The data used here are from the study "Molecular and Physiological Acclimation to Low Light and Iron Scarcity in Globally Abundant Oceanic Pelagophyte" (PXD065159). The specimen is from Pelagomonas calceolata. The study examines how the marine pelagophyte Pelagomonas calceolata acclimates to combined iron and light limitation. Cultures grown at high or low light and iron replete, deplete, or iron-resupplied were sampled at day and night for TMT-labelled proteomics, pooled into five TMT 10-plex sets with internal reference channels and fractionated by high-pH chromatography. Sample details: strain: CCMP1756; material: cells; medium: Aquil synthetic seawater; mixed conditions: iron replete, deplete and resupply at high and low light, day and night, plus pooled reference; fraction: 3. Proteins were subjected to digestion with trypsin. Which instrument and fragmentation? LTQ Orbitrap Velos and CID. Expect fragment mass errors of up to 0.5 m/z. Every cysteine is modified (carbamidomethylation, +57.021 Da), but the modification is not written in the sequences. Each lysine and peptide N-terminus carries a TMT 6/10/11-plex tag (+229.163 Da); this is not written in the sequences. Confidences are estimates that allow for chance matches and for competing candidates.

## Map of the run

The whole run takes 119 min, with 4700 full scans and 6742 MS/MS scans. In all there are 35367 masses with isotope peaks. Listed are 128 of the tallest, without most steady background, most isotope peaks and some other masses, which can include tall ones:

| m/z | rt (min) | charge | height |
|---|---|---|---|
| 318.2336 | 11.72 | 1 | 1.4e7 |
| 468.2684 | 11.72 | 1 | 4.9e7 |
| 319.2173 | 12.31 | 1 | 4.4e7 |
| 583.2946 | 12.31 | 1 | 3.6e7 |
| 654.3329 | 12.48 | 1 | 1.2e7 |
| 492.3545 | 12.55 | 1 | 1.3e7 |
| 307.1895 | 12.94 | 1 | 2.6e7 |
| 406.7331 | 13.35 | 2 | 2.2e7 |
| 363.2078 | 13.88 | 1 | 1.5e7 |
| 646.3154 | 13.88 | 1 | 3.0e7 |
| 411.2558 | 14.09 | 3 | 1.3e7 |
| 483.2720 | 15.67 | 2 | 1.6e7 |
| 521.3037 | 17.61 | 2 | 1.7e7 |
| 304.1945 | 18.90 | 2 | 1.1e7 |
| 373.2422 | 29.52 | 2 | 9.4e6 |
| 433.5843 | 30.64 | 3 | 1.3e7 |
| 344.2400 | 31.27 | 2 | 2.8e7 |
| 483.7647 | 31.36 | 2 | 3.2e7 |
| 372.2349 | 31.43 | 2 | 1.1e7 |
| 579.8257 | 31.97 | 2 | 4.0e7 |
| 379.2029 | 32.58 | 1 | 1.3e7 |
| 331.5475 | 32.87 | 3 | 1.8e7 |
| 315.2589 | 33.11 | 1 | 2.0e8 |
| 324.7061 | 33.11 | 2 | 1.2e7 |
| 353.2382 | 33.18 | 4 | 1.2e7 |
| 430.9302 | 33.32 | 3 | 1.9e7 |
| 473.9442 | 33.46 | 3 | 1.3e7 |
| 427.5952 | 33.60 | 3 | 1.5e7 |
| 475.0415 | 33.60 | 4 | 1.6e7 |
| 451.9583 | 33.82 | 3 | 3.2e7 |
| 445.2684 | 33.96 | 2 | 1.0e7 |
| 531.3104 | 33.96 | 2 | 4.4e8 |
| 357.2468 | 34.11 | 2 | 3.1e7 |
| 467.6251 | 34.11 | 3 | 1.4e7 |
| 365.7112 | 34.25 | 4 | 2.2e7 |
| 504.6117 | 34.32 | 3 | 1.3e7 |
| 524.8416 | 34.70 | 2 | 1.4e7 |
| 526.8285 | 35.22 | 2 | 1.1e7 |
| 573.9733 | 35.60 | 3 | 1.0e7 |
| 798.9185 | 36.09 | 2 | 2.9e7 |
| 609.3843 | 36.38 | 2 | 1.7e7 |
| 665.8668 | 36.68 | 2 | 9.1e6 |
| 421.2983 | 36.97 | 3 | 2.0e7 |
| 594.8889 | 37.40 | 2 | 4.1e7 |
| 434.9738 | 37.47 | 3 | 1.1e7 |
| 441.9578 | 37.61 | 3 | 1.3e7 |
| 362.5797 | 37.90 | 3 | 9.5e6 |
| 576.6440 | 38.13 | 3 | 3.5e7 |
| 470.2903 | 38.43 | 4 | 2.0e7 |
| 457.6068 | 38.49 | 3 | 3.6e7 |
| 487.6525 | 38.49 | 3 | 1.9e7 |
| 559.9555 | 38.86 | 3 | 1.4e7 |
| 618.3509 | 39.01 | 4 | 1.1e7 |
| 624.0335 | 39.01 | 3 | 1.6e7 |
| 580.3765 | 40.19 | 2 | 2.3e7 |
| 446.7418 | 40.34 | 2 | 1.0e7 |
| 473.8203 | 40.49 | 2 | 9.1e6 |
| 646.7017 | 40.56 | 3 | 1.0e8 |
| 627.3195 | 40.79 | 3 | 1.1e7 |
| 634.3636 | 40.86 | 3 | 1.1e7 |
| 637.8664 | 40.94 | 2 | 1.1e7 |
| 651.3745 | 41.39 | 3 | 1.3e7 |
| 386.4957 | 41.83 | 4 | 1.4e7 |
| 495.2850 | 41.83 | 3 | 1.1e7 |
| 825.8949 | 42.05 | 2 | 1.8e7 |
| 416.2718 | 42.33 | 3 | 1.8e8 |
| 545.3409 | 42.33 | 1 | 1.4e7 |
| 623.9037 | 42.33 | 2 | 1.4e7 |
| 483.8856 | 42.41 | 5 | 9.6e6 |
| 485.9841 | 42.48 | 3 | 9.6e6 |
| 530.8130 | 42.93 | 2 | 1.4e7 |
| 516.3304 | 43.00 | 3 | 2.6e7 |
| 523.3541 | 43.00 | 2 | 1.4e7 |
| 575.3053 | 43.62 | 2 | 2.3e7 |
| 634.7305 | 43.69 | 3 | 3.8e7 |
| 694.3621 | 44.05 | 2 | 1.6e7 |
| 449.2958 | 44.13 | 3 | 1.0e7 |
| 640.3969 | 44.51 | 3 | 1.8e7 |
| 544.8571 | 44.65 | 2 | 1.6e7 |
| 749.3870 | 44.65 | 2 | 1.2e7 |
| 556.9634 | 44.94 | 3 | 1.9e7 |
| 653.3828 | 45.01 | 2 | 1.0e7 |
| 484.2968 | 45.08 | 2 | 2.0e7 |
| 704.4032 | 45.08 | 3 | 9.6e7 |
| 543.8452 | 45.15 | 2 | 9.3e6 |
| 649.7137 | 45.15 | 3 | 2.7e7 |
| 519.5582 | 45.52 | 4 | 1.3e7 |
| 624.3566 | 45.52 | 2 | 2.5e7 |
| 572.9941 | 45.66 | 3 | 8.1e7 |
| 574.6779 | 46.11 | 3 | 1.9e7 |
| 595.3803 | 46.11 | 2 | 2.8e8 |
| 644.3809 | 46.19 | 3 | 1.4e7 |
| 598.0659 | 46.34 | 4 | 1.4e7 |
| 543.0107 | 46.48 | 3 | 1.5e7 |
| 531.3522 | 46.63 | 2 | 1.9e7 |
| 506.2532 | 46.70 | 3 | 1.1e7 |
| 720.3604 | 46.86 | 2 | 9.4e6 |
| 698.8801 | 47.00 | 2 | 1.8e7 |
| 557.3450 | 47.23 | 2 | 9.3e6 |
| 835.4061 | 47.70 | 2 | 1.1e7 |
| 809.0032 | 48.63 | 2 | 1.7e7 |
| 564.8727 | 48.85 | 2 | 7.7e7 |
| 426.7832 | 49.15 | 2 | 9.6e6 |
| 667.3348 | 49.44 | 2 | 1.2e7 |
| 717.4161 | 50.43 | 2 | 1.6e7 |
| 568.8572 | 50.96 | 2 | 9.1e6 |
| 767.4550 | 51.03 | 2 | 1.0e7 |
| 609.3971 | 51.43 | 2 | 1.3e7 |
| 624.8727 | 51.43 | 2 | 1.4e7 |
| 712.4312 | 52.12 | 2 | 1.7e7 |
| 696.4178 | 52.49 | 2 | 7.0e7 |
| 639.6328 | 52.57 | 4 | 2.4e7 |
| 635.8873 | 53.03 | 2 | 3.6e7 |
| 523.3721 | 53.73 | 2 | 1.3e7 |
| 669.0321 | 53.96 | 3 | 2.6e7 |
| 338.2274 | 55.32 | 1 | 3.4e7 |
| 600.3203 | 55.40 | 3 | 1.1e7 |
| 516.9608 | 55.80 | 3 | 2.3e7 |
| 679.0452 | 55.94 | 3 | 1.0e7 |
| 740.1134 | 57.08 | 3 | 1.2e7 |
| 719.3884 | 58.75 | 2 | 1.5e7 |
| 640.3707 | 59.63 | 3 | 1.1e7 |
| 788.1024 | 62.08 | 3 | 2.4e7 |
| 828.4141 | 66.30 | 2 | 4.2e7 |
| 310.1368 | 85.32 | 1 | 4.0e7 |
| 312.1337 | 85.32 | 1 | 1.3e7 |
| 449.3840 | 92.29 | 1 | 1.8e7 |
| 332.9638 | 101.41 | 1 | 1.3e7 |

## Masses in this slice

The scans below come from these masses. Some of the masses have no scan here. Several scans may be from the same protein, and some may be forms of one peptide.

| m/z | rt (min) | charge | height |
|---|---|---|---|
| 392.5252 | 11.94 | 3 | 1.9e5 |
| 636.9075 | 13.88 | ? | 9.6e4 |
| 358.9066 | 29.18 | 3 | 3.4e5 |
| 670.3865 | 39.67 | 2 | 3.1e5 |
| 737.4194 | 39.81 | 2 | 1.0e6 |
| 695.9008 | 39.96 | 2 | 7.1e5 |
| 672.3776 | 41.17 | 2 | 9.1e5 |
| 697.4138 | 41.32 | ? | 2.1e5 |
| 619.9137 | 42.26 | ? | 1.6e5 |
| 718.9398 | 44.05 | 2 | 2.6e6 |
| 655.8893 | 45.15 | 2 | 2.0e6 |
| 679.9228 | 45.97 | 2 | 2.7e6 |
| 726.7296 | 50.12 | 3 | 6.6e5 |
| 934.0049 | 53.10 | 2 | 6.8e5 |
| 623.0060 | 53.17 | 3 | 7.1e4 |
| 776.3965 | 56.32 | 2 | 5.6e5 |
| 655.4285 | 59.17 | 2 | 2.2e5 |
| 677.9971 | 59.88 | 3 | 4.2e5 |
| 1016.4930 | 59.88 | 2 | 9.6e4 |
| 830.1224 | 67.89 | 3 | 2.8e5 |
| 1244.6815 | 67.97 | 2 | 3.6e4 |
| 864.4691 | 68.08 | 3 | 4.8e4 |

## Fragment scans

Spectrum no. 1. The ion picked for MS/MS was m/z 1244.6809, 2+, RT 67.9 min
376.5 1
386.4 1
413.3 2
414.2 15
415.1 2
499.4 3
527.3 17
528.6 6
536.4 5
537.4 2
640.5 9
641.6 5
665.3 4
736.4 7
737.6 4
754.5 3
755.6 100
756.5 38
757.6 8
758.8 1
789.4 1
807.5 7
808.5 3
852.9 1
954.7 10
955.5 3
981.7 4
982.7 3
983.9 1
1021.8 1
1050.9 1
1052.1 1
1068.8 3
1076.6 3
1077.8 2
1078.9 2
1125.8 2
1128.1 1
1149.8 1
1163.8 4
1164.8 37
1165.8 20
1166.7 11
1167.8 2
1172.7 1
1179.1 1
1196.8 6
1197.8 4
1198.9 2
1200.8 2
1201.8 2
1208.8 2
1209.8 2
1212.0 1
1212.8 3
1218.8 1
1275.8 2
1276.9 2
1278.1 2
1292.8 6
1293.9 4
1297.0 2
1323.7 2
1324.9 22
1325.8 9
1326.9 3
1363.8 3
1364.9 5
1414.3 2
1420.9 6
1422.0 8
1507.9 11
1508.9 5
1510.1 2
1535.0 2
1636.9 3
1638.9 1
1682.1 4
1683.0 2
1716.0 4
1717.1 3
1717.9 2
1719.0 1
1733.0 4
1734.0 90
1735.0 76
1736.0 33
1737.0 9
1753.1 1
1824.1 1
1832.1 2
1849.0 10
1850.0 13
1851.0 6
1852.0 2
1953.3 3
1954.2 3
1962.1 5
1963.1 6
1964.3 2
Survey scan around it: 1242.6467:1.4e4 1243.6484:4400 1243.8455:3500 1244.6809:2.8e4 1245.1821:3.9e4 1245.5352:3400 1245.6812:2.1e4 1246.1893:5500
Annotated peaks: [(376.5, "y1"), (536.4, "y2"), (665.3, "y3"), (736.4, "y4"), (807.5, "y5"), (954.7, "y6"), (1164.8, "y8"), (1292.8, "y9"), (1363.8, "y10"), (1420.9, "y11"), (1507.9, "y12"), (754.5, "y12++"), (1636.9, "y13"), (1734.0, "y14"), (1849.0, "y15"), (1962.1, "y16"), (414.2, "b2"), (527.3, "b3"), (640.5, "b4"), (755.6, "b5"), (1068.8, "b8"), (1125.8, "b9"), (1196.8, "b10"), (1324.9, "b11"), (1422.0, "b12"), (1535.0, "b13"), (1682.1, "b14"), (1753.1, "b15"), (1824.1, "b16"), (1953.3, "b17"), (1275.8, "y9-NH3"), (1716.0, "y14-H2O"), (1832.1, "y15-NH3"), (499.4, "a3"), (415.1, "b2 isotope"), (537.4, "y2 isotope"), (641.6, "b4 isotope"), (756.5, "b5 isotope"), (808.5, "y5 isotope"), (955.5, "y6 isotope"), (1165.8, "y8 isotope"), (1197.8, "b10 isotope"), (1293.9, "y9 isotope"), (1325.8, "b11 isotope"), (1508.9, "y12 isotope"), (1683.0, "b14 isotope"), (1717.1, "y14-H2O isotope"), (1735.0, "y14 isotope"), (1850.0, "y15 isotope"), (1954.2, "b17 isotope"), (1963.1, "y16 isotope")]
Best match: LAIIDPESGAQPLFAAECK
Conf.: 99%
Could also be: none

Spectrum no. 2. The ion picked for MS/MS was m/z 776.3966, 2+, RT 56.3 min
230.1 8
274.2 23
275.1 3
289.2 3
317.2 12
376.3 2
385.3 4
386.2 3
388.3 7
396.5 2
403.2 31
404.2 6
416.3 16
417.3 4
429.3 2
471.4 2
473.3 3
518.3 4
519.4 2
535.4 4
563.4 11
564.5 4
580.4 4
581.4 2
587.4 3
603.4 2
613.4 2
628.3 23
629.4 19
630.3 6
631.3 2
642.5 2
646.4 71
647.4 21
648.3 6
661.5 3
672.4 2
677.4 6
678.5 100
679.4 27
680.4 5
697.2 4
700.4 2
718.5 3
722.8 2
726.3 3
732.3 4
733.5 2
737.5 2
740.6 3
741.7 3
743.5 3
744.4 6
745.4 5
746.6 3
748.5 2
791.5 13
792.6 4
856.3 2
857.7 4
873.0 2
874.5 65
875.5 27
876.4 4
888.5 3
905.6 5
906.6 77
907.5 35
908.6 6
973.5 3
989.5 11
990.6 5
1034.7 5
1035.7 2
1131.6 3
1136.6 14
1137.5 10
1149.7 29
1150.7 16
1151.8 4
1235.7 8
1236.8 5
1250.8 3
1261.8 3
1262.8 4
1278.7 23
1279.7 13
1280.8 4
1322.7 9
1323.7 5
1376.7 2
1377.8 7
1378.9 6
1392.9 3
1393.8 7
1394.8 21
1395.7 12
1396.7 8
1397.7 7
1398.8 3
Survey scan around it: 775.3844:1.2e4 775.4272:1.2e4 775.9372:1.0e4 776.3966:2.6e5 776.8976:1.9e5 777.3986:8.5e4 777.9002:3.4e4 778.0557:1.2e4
Annotated peaks: [(274.2, "y2"), (403.2, "y3"), (518.3, "y4"), (646.4, "y5"), (874.5, "y7"), (989.5, "y8"), (1136.6, "y9"), (1235.7, "y10"), (317.2, "b1"), (416.3, "b2"), (563.4, "b3"), (678.5, "b4"), (791.5, "b5"), (906.6, "b6"), (1034.7, "b7"), (1149.7, "b8"), (1278.7, "b9"), (1377.8, "b10"), (385.3, "y3-H2O"), (628.3, "y5-H2O"), (743.5, "y6-H2O"), (744.4, "y6-NH3"), (888.5, "b6-H2O"), (1131.6, "b8-H2O"), (388.3, "a2"), (535.4, "a3"), (404.2, "y3 isotope"), (417.3, "b2 isotope"), (564.5, "b3 isotope"), (647.4, "y5 isotope"), (679.4, "b4 isotope"), (792.6, "b5 isotope"), (875.5, "y7 isotope"), (907.5, "b6 isotope"), (990.6, "y8 isotope"), (1035.7, "b7 isotope"), (1137.5, "y9 isotope"), (1150.7, "b8 isotope"), (1236.8, "y10 isotope"), (1279.7, "b9 isotope"), (1378.9, "b10 isotope")]
Best match: SVFDLDQDEVR
Conf.: 99%
Could also be: none

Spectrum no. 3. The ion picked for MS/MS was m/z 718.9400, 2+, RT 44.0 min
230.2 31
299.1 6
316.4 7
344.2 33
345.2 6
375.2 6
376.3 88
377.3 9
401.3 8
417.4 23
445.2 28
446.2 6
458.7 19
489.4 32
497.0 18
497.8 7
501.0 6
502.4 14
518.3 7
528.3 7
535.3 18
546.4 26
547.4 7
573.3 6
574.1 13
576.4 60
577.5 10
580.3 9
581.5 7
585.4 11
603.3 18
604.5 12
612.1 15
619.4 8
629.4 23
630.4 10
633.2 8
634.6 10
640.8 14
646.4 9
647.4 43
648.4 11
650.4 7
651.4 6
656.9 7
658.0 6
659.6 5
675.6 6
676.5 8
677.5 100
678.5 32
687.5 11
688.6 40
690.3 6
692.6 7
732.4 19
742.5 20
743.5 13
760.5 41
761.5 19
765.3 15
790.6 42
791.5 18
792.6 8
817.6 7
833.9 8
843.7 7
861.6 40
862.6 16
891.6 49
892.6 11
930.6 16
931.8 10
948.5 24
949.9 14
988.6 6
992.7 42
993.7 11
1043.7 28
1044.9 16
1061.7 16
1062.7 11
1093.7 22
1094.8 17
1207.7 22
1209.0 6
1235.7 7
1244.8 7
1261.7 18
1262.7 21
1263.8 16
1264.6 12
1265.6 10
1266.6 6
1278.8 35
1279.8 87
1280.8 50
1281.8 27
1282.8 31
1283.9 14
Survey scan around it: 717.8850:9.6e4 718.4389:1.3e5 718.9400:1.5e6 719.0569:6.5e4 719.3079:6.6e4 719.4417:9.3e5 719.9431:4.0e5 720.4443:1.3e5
Annotated peaks: [(376.3, "y1"), (489.4, "y2"), (576.4, "y3"), (677.5, "y4"), (790.6, "y5"), (891.6, "y6"), (992.7, "y7"), (497.0, "y7++"), (1093.7, "y8"), (344.2, "b1"), (445.2, "b2"), (546.4, "b3"), (647.4, "b4"), (760.5, "b5"), (861.6, "b6"), (948.5, "b7"), (1061.7, "b8"), (659.6, "y4-H2O"), (528.3, "b3-H2O"), (629.4, "b4-H2O"), (742.5, "b5-H2O"), (930.6, "b7-H2O"), (1043.7, "b8-H2O"), (316.4, "a1"), (518.3, "a3"), (619.4, "a4"), (377.3, "y1 isotope"), (446.2, "b2 isotope"), (577.5, "y3 isotope"), (648.4, "b4 isotope"), (678.5, "y4 isotope"), (743.5, "b5-H2O isotope"), (761.5, "b5 isotope"), (791.5, "y5 isotope"), (862.6, "b6 isotope"), (892.6, "y6 isotope"), (931.8, "b7-H2O isotope"), (993.7, "y7 isotope"), (1062.7, "b8 isotope"), (1094.8, "y8 isotope")]
Best match: NTTTITSIK
Conf.: 99%
Could also be: none

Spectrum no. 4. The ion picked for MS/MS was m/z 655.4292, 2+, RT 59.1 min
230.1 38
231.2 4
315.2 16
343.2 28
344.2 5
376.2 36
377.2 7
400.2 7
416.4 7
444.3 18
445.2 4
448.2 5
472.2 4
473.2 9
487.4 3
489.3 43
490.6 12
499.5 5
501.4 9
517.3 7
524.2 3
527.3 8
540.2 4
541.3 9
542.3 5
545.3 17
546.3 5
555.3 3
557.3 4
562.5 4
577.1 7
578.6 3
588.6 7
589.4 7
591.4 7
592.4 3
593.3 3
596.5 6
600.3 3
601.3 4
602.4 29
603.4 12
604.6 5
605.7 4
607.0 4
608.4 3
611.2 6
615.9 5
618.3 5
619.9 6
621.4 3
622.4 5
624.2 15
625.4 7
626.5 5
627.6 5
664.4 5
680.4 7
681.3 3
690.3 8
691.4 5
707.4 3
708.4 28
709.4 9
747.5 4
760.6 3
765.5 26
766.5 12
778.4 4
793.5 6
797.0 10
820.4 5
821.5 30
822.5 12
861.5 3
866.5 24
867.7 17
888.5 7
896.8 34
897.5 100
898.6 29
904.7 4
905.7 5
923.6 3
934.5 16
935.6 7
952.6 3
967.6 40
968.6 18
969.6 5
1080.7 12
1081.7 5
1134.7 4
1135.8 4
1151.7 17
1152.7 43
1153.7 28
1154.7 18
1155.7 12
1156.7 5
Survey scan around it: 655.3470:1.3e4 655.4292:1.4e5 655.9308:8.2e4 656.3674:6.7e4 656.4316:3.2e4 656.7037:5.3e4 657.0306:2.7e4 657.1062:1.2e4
Annotated peaks: [(376.2, "y1"), (489.3, "y2"), (602.4, "y3"), (765.5, "y4"), (866.5, "y5"), (967.6, "y6"), (343.2, "b1"), (444.3, "b2"), (545.3, "b3"), (708.4, "b4"), (821.5, "b5"), (934.5, "b6"), (747.5, "y4-H2O"), (527.3, "b3-H2O"), (690.3, "b4-H2O"), (315.2, "a1"), (416.4, "a2"), (517.3, "a3"), (680.4, "a4"), (793.5, "a5"), (377.2, "y1 isotope"), (445.2, "b2 isotope"), (546.3, "b3 isotope"), (603.4, "y3 isotope"), (709.4, "b4 isotope"), (766.5, "y4 isotope"), (822.5, "b5 isotope"), (935.6, "b6 isotope"), (968.6, "y6 isotope")]
Best match: LTTYILK
Conf.: 99%
Could also be: none

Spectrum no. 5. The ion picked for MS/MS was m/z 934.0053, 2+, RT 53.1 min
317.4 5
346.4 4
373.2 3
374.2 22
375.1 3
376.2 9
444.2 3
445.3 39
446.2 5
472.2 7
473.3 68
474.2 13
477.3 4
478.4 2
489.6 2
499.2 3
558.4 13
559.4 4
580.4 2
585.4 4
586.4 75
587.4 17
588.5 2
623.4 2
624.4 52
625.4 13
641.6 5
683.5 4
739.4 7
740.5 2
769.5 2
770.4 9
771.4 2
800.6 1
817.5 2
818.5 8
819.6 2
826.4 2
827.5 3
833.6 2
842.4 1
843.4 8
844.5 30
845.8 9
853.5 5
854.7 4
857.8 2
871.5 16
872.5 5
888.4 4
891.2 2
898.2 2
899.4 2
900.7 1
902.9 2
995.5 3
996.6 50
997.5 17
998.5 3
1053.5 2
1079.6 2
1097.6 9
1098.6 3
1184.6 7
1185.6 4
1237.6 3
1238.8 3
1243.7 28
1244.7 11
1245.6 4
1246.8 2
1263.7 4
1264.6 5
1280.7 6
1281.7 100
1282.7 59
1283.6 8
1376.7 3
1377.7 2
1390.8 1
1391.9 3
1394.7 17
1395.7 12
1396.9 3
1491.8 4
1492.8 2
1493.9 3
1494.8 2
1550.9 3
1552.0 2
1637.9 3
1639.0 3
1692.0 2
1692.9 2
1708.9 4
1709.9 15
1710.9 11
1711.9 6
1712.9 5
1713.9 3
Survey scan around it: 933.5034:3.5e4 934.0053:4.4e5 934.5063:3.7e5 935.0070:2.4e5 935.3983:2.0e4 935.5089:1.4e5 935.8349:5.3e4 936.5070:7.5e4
Annotated peaks: [(376.2, "y1"), (477.3, "y2"), (624.4, "y3"), (739.4, "y4"), (996.6, "y6"), (1097.6, "y7"), (1184.6, "y8"), (1281.7, "y9"), (1394.7, "y10"), (1493.9, "y11"), (1550.9, "y12"), (317.4, "b1"), (374.2, "b2"), (473.3, "b3"), (586.4, "b4"), (683.5, "b5"), (770.4, "b6"), (871.5, "b7"), (1243.7, "b10"), (1491.8, "b12"), (1079.6, "y7-H2O"), (1263.7, "y9-H2O"), (1264.6, "y9-NH3"), (1376.7, "y10-H2O"), (853.5, "b7-H2O"), (346.4, "a2"), (445.3, "a3"), (558.4, "a4"), (375.1, "b2 isotope"), (474.2, "b3 isotope"), (587.4, "b4 isotope"), (625.4, "y3 isotope"), (740.5, "y4 isotope"), (771.4, "b6 isotope"), (872.5, "b7 isotope"), (997.5, "y6 isotope"), (1098.6, "y7 isotope"), (1185.6, "y8 isotope"), (1244.7, "b10 isotope"), (1282.7, "y9 isotope"), (1395.7, "y10 isotope"), (1492.8, "b12 isotope"), (1494.8, "y11 isotope"), (1552.0, "y12 isotope")]
Best match: SGVLPSTPCDFTK
Conf.: 99%
Could also be: none

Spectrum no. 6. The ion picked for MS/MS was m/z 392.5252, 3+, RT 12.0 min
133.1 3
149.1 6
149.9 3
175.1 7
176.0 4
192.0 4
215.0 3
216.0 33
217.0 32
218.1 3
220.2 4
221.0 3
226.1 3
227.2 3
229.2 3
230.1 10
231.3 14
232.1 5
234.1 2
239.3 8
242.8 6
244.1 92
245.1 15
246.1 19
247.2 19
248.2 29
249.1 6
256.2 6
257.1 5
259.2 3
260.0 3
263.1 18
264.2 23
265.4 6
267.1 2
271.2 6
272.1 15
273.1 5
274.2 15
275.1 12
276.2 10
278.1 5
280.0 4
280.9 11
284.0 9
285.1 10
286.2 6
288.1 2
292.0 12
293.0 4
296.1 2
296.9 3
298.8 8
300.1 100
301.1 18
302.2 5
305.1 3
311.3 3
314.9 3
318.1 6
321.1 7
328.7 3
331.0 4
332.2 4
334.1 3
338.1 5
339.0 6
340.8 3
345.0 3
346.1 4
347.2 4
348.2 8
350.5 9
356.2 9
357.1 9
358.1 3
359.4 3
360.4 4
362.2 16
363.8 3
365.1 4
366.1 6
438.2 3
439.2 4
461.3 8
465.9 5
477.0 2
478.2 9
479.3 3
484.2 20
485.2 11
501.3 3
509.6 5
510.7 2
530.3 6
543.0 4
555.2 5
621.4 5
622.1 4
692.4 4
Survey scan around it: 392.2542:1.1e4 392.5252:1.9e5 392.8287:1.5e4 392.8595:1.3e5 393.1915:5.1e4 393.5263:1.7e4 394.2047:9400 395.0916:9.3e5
Annotated peaks: [(175.1, "y1"), (246.1, "y2"), (484.2, "y4"), (555.2, "y5"), (239.3, "y6+++"), (461.3, "b2")]
Best match: ACCATHAR
Conf.: 90%
Could also be: none

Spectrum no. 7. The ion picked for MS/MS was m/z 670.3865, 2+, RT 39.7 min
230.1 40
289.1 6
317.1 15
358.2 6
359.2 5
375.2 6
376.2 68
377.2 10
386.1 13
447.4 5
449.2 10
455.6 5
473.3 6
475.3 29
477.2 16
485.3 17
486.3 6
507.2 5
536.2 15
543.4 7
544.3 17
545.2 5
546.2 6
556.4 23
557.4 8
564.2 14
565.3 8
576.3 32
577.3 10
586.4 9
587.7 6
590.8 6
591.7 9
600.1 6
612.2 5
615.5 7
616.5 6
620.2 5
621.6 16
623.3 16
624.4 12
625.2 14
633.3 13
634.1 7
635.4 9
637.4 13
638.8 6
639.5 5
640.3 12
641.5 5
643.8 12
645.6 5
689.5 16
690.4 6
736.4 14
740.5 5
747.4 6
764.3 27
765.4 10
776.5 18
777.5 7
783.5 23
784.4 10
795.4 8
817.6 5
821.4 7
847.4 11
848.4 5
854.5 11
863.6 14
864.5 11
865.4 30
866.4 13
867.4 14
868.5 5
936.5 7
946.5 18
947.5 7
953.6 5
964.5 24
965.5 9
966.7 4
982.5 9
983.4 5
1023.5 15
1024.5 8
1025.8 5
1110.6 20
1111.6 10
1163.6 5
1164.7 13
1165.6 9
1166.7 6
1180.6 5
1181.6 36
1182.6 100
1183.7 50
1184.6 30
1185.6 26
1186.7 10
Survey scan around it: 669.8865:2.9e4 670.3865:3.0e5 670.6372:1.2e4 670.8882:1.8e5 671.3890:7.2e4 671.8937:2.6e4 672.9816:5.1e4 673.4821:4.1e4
Annotated peaks: [(376.2, "y1"), (475.3, "y2"), (576.3, "y3"), (689.5, "y4"), (776.5, "y5"), (863.6, "y6"), (1023.5, "y7"), (317.1, "b1"), (477.2, "b2"), (564.2, "b3"), (764.3, "b5"), (865.4, "b6"), (964.5, "b7"), (358.2, "y1-H2O"), (546.2, "b3-H2O"), (633.3, "b4-H2O"), (847.4, "b6-H2O"), (946.5, "b7-H2O"), (289.1, "a1"), (449.2, "a2"), (536.2, "a3"), (936.5, "a7"), (377.2, "y1 isotope"), (577.3, "y3 isotope"), (634.1, "b4-H2O isotope"), (690.4, "y4 isotope"), (765.4, "b5 isotope"), (777.5, "y5 isotope"), (848.4, "b6-H2O isotope"), (866.4, "b6 isotope"), (947.5, "b7-H2O isotope"), (965.5, "b7 isotope"), (1024.5, "y7 isotope")]
Best match: SCSSLTVK
Conf.: 99%
Could also be: none

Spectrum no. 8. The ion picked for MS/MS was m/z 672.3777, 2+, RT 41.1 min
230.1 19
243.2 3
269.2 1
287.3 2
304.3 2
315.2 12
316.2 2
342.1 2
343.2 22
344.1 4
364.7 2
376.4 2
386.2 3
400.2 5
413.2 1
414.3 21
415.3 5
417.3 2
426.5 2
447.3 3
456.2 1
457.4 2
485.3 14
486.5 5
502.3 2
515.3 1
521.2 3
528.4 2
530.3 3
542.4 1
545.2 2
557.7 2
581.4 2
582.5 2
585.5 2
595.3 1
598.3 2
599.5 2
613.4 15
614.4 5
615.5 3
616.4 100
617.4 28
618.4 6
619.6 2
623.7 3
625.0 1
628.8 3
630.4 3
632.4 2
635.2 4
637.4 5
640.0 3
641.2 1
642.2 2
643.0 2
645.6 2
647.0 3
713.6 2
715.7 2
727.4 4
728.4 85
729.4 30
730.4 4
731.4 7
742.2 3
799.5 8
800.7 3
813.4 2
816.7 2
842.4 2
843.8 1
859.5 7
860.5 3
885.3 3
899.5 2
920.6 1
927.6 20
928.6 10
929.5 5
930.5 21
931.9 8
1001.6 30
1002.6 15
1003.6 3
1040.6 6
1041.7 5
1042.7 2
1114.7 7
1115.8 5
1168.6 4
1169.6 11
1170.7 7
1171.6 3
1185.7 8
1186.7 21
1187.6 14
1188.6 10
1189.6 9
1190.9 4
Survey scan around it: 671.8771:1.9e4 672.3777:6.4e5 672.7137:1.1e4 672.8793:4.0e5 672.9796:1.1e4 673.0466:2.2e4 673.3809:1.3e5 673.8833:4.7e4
Annotated peaks: [(304.3, "y2"), (545.2, "y4"), (616.4, "y5"), (731.4, "y6"), (859.5, "y7"), (930.5, "y8"), (1001.6, "y9"), (343.2, "b1"), (414.3, "b2"), (485.3, "b3"), (613.4, "b4"), (728.4, "b5"), (799.5, "b6"), (927.6, "b7"), (1040.6, "b8"), (1169.6, "b9"), (400.2, "y3-NH3"), (842.4, "y7-NH3"), (315.2, "a1"), (585.5, "a4"), (415.3, "b2 isotope"), (486.5, "b3 isotope"), (614.4, "b4 isotope"), (617.4, "y5 isotope"), (729.4, "b5 isotope"), (800.7, "b6 isotope"), (860.5, "y7 isotope"), (928.6, "b7 isotope"), (1002.6, "y9 isotope"), (1041.7, "b8 isotope"), (1170.7, "b9 isotope")]
Best match: LAAQDAQLER
Conf.: 99%
Could also be: none

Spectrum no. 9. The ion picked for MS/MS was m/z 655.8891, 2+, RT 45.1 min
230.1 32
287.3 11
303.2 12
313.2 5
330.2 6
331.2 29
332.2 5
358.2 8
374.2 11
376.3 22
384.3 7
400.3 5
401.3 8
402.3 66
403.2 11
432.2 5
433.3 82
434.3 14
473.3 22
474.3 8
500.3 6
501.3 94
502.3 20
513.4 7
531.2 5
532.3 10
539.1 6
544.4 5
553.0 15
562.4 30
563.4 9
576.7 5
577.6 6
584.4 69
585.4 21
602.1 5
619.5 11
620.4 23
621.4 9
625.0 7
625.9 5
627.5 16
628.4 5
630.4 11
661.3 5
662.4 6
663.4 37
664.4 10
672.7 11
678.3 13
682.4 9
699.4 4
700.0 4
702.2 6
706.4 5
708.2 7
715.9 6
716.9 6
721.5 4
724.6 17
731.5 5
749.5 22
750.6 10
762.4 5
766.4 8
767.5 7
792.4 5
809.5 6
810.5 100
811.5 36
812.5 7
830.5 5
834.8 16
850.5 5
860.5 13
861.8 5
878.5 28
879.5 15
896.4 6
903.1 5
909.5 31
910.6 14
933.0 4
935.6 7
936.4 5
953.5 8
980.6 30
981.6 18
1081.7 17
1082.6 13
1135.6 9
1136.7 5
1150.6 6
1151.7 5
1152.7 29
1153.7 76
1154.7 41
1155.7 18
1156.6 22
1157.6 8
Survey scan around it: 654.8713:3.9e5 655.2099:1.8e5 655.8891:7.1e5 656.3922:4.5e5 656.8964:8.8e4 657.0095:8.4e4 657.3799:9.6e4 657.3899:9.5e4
Annotated peaks: [(376.3, "y1"), (433.3, "y2"), (562.4, "y3"), (663.4, "y4"), (810.5, "y5"), (909.5, "y6"), (980.6, "y7"), (331.2, "b1"), (402.3, "b2"), (501.3, "b3"), (749.5, "b5"), (878.5, "b6"), (935.6, "b7"), (358.2, "y1-H2O"), (544.4, "y3-H2O"), (792.4, "y5-H2O"), (384.3, "b2-H2O"), (630.4, "b4-H2O"), (731.5, "b5-H2O"), (860.5, "b6-H2O"), (303.2, "a1"), (374.2, "a2"), (473.3, "a3"), (620.4, "a4"), (721.5, "a5"), (850.5, "a6"), (403.2, "b2 isotope"), (434.3, "y2 isotope"), (502.3, "b3 isotope"), (563.4, "y3 isotope"), (664.4, "y4 isotope"), (750.6, "b5 isotope"), (811.5, "y5 isotope"), (879.5, "b6 isotope"), (910.6, "y6 isotope"), (936.4, "b7 isotope"), (981.6, "y7 isotope")]
Best match: TAVFTEGK
Conf.: 99%
Could also be: none

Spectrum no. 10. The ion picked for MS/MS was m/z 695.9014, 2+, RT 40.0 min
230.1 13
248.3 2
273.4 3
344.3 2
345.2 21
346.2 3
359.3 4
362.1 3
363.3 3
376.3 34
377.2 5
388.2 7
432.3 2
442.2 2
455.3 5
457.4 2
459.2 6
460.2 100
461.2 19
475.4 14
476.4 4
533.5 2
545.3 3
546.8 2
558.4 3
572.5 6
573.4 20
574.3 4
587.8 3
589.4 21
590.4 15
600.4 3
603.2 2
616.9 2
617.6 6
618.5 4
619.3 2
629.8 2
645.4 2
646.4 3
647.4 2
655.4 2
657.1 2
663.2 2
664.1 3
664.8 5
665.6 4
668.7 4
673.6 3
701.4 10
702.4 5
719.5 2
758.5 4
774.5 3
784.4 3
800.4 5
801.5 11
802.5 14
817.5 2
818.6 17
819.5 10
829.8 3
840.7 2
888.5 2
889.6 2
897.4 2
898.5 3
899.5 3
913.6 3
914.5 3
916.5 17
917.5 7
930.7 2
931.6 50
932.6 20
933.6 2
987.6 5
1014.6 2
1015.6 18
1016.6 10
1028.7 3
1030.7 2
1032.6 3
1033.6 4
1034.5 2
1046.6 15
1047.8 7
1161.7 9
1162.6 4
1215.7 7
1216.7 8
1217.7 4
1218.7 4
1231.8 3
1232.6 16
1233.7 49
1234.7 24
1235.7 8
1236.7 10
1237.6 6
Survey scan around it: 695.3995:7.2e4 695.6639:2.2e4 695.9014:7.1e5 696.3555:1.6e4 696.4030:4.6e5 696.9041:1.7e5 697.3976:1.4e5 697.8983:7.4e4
Annotated peaks: [(376.3, "y1"), (475.4, "y2"), (589.4, "y3"), (818.6, "y5"), (931.6, "y6"), (1046.6, "y7"), (345.2, "b1"), (460.2, "b2"), (573.4, "b3"), (701.4, "b4"), (802.5, "b5"), (916.5, "b6"), (1015.6, "b7"), (359.3, "y1-NH3"), (572.5, "y3-NH3"), (800.4, "y5-H2O"), (801.5, "y5-NH3"), (913.6, "y6-H2O"), (1028.7, "y7-H2O"), (442.2, "b2-H2O"), (784.4, "b5-H2O"), (898.5, "b6-H2O"), (899.5, "b6-NH3"), (432.3, "a2"), (545.3, "a3"), (888.5, "a6"), (377.2, "y1 isotope"), (461.2, "b2 isotope"), (476.4, "y2 isotope"), (574.3, "b3 isotope"), (702.4, "b4 isotope"), (819.5, "y5 isotope"), (917.5, "b6 isotope"), (932.6, "y6 isotope"), (1016.6, "b7 isotope"), (1047.8, "y7 isotope")]
Best match: DDLQTNVK
Conf.: 99%
Could also be: none

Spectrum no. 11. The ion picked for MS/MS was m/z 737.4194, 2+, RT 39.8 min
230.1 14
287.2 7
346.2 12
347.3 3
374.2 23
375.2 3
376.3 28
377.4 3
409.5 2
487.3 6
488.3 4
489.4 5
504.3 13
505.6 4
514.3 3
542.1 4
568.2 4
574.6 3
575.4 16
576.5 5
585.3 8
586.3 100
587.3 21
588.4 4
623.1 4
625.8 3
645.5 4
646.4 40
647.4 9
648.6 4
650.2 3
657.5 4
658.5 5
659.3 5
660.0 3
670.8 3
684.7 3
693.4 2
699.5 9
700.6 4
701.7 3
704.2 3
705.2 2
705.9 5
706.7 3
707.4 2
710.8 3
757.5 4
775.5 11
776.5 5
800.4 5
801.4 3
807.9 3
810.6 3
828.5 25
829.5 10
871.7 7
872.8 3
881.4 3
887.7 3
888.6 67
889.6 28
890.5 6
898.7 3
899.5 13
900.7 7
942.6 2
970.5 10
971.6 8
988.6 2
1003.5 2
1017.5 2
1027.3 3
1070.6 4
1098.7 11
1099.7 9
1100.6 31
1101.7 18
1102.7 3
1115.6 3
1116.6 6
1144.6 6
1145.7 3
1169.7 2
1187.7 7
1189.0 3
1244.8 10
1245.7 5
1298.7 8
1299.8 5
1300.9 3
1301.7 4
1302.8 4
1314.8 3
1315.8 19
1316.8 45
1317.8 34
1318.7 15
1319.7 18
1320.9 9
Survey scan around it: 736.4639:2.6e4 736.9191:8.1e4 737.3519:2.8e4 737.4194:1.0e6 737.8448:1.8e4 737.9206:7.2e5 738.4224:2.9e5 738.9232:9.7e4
Annotated peaks: [(376.3, "y1"), (504.3, "y2"), (575.4, "y3"), (646.4, "y4"), (775.5, "y5"), (888.6, "y6"), (1100.6, "y8"), (1187.7, "y9"), (287.2, "b1"), (374.2, "b2"), (586.3, "b4"), (699.5, "b5"), (828.5, "b6"), (899.5, "b7"), (970.5, "b8"), (1098.7, "b9"), (487.3, "y2-NH3"), (757.5, "y5-H2O"), (1169.7, "y9-H2O"), (881.4, "b7-H2O"), (346.2, "a2"), (1070.6, "a9"), (375.2, "b2 isotope"), (377.4, "y1 isotope"), (576.5, "y3 isotope"), (587.3, "b4 isotope"), (647.4, "y4 isotope"), (700.6, "b5 isotope"), (776.5, "y5 isotope"), (829.5, "b6 isotope"), (889.6, "y6 isotope"), (900.7, "b7 isotope"), (971.6, "b8 isotope"), (1099.7, "b9 isotope"), (1101.7, "y8 isotope")]
Best match: GSPDLEAAQK
Conf.: 99%
Could also be: none

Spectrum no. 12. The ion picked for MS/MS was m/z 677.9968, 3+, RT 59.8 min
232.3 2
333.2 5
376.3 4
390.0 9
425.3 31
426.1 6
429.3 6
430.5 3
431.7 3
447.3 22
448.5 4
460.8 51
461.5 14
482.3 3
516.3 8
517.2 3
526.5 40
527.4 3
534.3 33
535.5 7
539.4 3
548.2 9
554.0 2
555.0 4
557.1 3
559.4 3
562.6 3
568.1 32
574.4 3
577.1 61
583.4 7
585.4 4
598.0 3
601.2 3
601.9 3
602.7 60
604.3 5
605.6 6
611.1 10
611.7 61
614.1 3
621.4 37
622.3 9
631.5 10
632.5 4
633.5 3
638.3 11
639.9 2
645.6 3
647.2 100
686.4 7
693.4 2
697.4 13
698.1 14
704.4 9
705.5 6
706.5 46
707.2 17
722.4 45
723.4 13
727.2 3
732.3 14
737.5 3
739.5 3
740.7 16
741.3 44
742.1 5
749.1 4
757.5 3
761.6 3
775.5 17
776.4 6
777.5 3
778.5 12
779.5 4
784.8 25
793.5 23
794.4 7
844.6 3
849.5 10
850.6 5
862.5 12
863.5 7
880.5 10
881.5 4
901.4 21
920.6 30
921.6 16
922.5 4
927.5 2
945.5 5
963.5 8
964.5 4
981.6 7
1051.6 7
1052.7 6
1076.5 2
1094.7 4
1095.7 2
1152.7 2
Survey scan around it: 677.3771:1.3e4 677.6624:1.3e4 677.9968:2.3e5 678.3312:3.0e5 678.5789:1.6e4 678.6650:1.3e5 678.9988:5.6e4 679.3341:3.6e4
Annotated peaks: [(232.3, "y2"), (333.2, "y3"), (447.3, "y4"), (534.3, "y5"), (621.4, "y6"), (722.4, "y7"), (793.5, "y8"), (880.5, "y9"), (981.6, "y10"), (631.5, "b4"), (778.5, "b5"), (390.0, "b5++"), (849.5, "b6"), (425.3, "b6++"), (920.6, "b7"), (460.8, "b7++"), (1051.6, "b8"), (526.5, "b8++"), (1152.7, "b9"), (577.1, "b9++"), (706.5, "b12++"), (516.3, "y5-H2O"), (604.3, "y6-NH3"), (704.4, "y7-H2O"), (775.5, "y8-H2O"), (862.5, "y9-H2O"), (568.1, "b9-H2O++"), (647.2, "b11-H2O++"), (697.4, "b12-H2O++"), (517.2, "y5-H2O isotope"), (535.5, "y5 isotope"), (622.3, "y6 isotope"), (632.5, "b4 isotope"), (723.4, "y7 isotope"), (779.5, "b5 isotope"), (794.4, "y8 isotope"), (881.5, "y9 isotope"), (921.6, "b7 isotope"), (1052.7, "b8 isotope")]
Best match: AQAMFAAMTSATSSNTGR
Conf.: 99%
Could also be: none

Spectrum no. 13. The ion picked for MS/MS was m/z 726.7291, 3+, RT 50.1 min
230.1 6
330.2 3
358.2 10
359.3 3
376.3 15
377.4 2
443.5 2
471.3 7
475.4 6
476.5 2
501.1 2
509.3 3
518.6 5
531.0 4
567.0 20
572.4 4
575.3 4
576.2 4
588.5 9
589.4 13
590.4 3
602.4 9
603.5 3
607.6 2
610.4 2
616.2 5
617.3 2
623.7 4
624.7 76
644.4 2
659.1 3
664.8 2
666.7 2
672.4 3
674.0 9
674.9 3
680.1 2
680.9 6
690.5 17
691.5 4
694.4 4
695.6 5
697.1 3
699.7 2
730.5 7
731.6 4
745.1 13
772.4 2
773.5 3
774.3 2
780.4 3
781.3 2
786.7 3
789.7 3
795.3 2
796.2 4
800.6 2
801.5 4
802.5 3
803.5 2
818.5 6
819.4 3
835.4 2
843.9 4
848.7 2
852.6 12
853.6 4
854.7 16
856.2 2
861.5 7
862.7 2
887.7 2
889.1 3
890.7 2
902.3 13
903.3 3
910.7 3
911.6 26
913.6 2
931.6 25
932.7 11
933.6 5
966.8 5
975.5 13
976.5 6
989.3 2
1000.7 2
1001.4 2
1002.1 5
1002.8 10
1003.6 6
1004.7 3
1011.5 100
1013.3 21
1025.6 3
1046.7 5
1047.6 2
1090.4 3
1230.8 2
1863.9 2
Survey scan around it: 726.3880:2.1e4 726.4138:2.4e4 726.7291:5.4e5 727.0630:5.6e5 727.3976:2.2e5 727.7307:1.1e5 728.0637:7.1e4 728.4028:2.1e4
Compared with scan 10, this peptide measures about 787.38 Da heavier. Recurring here: scan 10's y1, y2, y3, y5, y6 and y7.
Annotated peaks: [(376.3, "y1"), (475.4, "y2"), (589.4, "y3"), (690.5, "y4"), (818.5, "y5"), (931.6, "y6"), (1046.7, "y7"), (854.7, "y12++"), (358.2, "b1"), (471.3, "b2"), (602.4, "b3"), (730.5, "b4"), (861.5, "b5"), (567.0, "b7++"), (624.7, "b8++"), (680.9, "b9++"), (745.1, "b10++"), (852.6, "b12++"), (801.5, "y5-NH3"), (330.2, "a1"), (902.3, "b13++ or y13-H2O++"), (377.4, "y1 isotope"), (476.5, "y2 isotope"), (590.4, "y3 isotope"), (603.5, "b3 isotope"), (691.5, "y4 isotope"), (731.6, "b4 isotope"), (819.4, "y5 isotope"), (862.7, "b5 isotope"), (932.7, "y6 isotope"), (1047.6, "y7 isotope")]
Best match: QIMQMRDDLQTNVK
Conf.: 99%
Could also be: none

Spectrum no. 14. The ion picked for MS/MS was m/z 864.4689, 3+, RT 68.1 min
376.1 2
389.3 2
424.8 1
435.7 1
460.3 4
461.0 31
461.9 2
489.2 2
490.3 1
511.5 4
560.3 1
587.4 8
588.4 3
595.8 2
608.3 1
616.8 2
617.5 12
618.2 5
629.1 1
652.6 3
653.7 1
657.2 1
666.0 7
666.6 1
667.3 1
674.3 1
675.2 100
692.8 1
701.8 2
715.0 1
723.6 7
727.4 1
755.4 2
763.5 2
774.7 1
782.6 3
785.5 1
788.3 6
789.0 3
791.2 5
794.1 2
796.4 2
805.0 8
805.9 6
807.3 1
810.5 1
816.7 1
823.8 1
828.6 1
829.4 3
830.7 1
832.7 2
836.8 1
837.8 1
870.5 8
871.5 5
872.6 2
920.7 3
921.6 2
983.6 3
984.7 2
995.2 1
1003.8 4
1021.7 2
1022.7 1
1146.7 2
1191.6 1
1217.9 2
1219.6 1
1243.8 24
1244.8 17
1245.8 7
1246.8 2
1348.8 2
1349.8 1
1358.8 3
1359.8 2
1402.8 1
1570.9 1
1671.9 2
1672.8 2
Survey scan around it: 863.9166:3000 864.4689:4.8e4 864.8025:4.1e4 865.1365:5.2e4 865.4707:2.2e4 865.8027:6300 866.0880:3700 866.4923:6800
Annotated peaks: [(587.4, "y4"), (870.5, "y7"), (983.6, "y8"), (1146.7, "y9"), (1243.8, "y10"), (1358.8, "y11"), (1671.9, "y14"), (920.7, "b4"), (461.0, "b4++"), (1021.7, "b5"), (511.5, "b5++"), (617.5, "b7++"), (675.2, "b8++"), (723.6, "b9++"), (805.0, "b10++"), (588.4, "y4 isotope"), (871.5, "y7 isotope"), (921.6, "b4 isotope"), (984.7, "y8 isotope"), (1022.7, "b5 isotope"), (1244.8, "y10 isotope"), (1359.8, "y11 isotope"), (1672.8, "y14 isotope")]
Best match: KAFDTPDDPYLPADILWR
Conf.: 99%
Could also be: none

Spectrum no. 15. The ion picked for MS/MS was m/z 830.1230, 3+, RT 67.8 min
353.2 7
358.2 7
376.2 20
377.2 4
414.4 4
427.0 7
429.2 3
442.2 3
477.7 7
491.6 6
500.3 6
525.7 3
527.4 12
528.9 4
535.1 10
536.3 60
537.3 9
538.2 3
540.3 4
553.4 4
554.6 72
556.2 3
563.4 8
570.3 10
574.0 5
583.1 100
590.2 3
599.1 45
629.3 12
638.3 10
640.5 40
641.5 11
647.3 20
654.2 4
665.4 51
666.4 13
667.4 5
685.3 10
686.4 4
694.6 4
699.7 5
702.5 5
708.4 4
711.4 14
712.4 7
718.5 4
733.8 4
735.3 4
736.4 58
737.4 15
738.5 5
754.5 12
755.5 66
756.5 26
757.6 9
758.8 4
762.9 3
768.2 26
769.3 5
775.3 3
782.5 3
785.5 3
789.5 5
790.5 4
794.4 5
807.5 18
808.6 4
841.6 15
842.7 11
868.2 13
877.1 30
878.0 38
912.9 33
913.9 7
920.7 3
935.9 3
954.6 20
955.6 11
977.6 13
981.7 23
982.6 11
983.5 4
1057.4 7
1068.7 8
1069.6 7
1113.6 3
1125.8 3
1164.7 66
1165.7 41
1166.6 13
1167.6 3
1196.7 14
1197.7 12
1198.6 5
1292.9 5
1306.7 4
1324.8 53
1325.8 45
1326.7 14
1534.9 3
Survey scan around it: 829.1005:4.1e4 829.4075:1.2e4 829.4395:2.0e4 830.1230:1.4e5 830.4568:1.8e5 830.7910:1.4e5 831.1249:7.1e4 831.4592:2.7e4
The same neutral mass as scan 1, at another charge and at about the same time. The peaks in common include scan 1's y2, y3, y4, y5, y6, y8, y9 and y12++.
Annotated peaks: [(376.2, "y1"), (536.3, "y2"), (665.4, "y3"), (736.4, "y4"), (807.5, "y5"), (954.6, "y6"), (1164.7, "y8"), (583.1, "y8++"), (1292.9, "y9"), (754.5, "y12++"), (414.4, "b2"), (527.4, "b3"), (640.5, "b4"), (755.5, "b5"), (1068.7, "b8"), (1125.8, "b9"), (563.4, "b9++"), (1196.7, "b10"), (599.1, "b10++"), (1324.8, "b11"), (1534.9, "b13"), (768.2, "b13++"), (841.6, "b14++"), (877.1, "b15++"), (912.9, "b16++"), (789.5, "y5-H2O"), (554.6, "b9-H2O++"), (1306.7, "b11-H2O"), (647.3, "y9++ or y3-H2O"), (981.7, "b7 or y16++"), (377.2, "y1 isotope"), (537.3, "y2 isotope"), (641.5, "b4 isotope"), (666.4, "y3 isotope"), (737.4, "y4 isotope"), (756.5, "b5 isotope"), (808.6, "y5 isotope"), (955.6, "y6 isotope"), (1165.7, "y8 isotope"), (1197.7, "b10 isotope"), (1325.8, "b11 isotope")]
Best match: LAIIDPESGAQPLFAAECK
Conf.: 99%
Could also be: none

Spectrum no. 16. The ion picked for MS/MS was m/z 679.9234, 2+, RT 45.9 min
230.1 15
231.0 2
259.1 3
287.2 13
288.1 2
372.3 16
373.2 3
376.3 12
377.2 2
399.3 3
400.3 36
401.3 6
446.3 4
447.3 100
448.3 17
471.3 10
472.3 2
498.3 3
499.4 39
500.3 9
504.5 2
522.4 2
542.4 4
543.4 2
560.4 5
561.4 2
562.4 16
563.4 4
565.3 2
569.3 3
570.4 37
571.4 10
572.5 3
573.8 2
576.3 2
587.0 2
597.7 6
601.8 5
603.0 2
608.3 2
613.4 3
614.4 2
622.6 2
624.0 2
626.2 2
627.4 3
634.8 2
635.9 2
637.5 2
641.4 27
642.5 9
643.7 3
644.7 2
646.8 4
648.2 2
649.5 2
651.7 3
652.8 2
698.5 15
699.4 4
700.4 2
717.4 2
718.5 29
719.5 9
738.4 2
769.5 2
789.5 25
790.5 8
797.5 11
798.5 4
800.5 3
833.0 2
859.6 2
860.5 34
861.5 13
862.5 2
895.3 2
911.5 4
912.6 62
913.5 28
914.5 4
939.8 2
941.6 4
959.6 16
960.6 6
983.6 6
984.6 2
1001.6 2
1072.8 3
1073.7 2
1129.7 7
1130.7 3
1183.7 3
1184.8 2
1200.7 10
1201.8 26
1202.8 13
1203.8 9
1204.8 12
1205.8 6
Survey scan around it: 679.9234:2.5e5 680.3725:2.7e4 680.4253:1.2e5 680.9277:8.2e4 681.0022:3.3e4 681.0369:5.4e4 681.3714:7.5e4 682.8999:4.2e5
Annotated peaks: [(376.3, "y1"), (447.3, "y2"), (562.4, "y3"), (718.5, "y5"), (789.5, "y6"), (860.5, "y7"), (959.6, "y8"), (1072.8, "y9"), (287.2, "b1"), (400.3, "b2"), (499.4, "b3"), (570.4, "b4"), (641.4, "b5"), (698.5, "b6"), (797.5, "b7"), (912.6, "b8"), (983.6, "b9"), (941.6, "y8-H2O"), (259.1, "a1"), (372.3, "a2"), (471.3, "a3"), (542.4, "a4"), (769.5, "a7"), (377.2, "y1 isotope"), (401.3, "b2 isotope"), (448.3, "y2 isotope"), (500.3, "b3 isotope"), (563.4, "y3 isotope"), (571.4, "b4 isotope"), (642.5, "b5 isotope"), (699.4, "b6 isotope"), (719.5, "y5 isotope"), (790.5, "y6 isotope"), (798.5, "b7 isotope"), (861.5, "y7 isotope"), (913.5, "b8 isotope"), (960.6, "y8 isotope"), (984.6, "b9 isotope"), (1073.7, "y9 isotope")]
Best match: GLVAAGVDAK
Conf.: 99%
Could also be: none

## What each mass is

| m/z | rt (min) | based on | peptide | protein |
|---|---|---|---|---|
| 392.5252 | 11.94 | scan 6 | ACCATHAR | Histidinol dehydrogenase (A0A8J2S6Y6) |
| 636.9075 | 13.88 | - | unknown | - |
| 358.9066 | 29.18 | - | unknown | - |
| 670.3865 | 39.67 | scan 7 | SCSSLTVK | UTP--glucose-1-phosphate uridylyltransferase (A0A8J2STQ1) |
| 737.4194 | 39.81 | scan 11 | GSPDLEAAQK | asparagine synthase (glutamine-hydrolyzing) (A0A8J2SXA9) |
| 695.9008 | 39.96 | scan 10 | DDLQTNVK | UTP--glucose-1-phosphate uridylyltransferase (A0A8J2STQ1) |
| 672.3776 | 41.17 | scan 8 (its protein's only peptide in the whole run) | LAAQDAQLER | t-SNARE coiled-coil homology domain-containing protein (A0A8J2WN75) (rests on one peptide) |
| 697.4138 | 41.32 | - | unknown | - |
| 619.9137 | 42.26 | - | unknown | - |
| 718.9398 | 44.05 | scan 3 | NTTTITSIK | UTP--glucose-1-phosphate uridylyltransferase (A0A8J2STQ1) |
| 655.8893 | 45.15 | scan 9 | TAVFTEGK | UTP--glucose-1-phosphate uridylyltransferase (A0A8J2STQ1) |
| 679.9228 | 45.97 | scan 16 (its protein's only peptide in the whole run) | GLVAAGVDAK | Nucleoside-diphosphate kinase (A0A6S8V2N3) (rests on one peptide) |
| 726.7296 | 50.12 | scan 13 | QIMQMRDDLQTNVK | UTP--glucose-1-phosphate uridylyltransferase (A0A8J2STQ1) |
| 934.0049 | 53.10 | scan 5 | SGVLPSTPCDFTK | asparagine synthase (glutamine-hydrolyzing) (A0A8J2SXA9) |
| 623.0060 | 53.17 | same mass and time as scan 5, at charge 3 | SGVLPSTPCDFTK | asparagine synthase (glutamine-hydrolyzing) (A0A8J2SXA9) |
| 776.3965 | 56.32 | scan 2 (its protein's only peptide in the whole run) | SVFDLDQDEVR | CSC1/OSCA1-like 7TM region domain-containing protein (A0A7S4A2Z5) (rests on one peptide) |
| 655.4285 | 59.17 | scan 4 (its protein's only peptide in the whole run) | LTTYILK | W2 domain-containing protein (A0A7S4E4E7) (rests on one peptide) |
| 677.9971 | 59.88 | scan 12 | AQAMFAAMTSATSSNTGR | UTP--glucose-1-phosphate uridylyltransferase (A0A8J2STQ1) |
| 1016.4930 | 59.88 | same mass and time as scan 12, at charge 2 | AQAMFAAMTSATSSNTGR | UTP--glucose-1-phosphate uridylyltransferase (A0A8J2STQ1) |
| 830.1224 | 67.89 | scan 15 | LAIIDPESGAQPLFAAECK | asparagine synthase (glutamine-hydrolyzing) (A0A8J2SXA9) |
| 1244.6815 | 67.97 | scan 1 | LAIIDPESGAQPLFAAECK | asparagine synthase (glutamine-hydrolyzing) (A0A8J2SXA9) |
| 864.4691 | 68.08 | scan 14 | KAFDTPDDPYLPADILWR | asparagine synthase (glutamine-hydrolyzing) (A0A8J2SXA9) |

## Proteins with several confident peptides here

- Scans 1, 5, 11, 14 and 15: 4 peptides of asparagine synthase (glutamine-hydrolyzing) (PECAL_5P03390, A0A8J2SXA9). These scans cover residues 86-104, 245-257, 322-331 and 482-499 of its 629 residues.
- Scans 3, 7, 9, 10, 12 and 13: 6 peptides of UTP--glucose-1-phosphate uridylyltransferase (PECAL_5P06530, A0A8J2STQ1). These scans cover residues 107-120, 417-424, 496-503, 626-634 and 939-956 of its 1057 residues.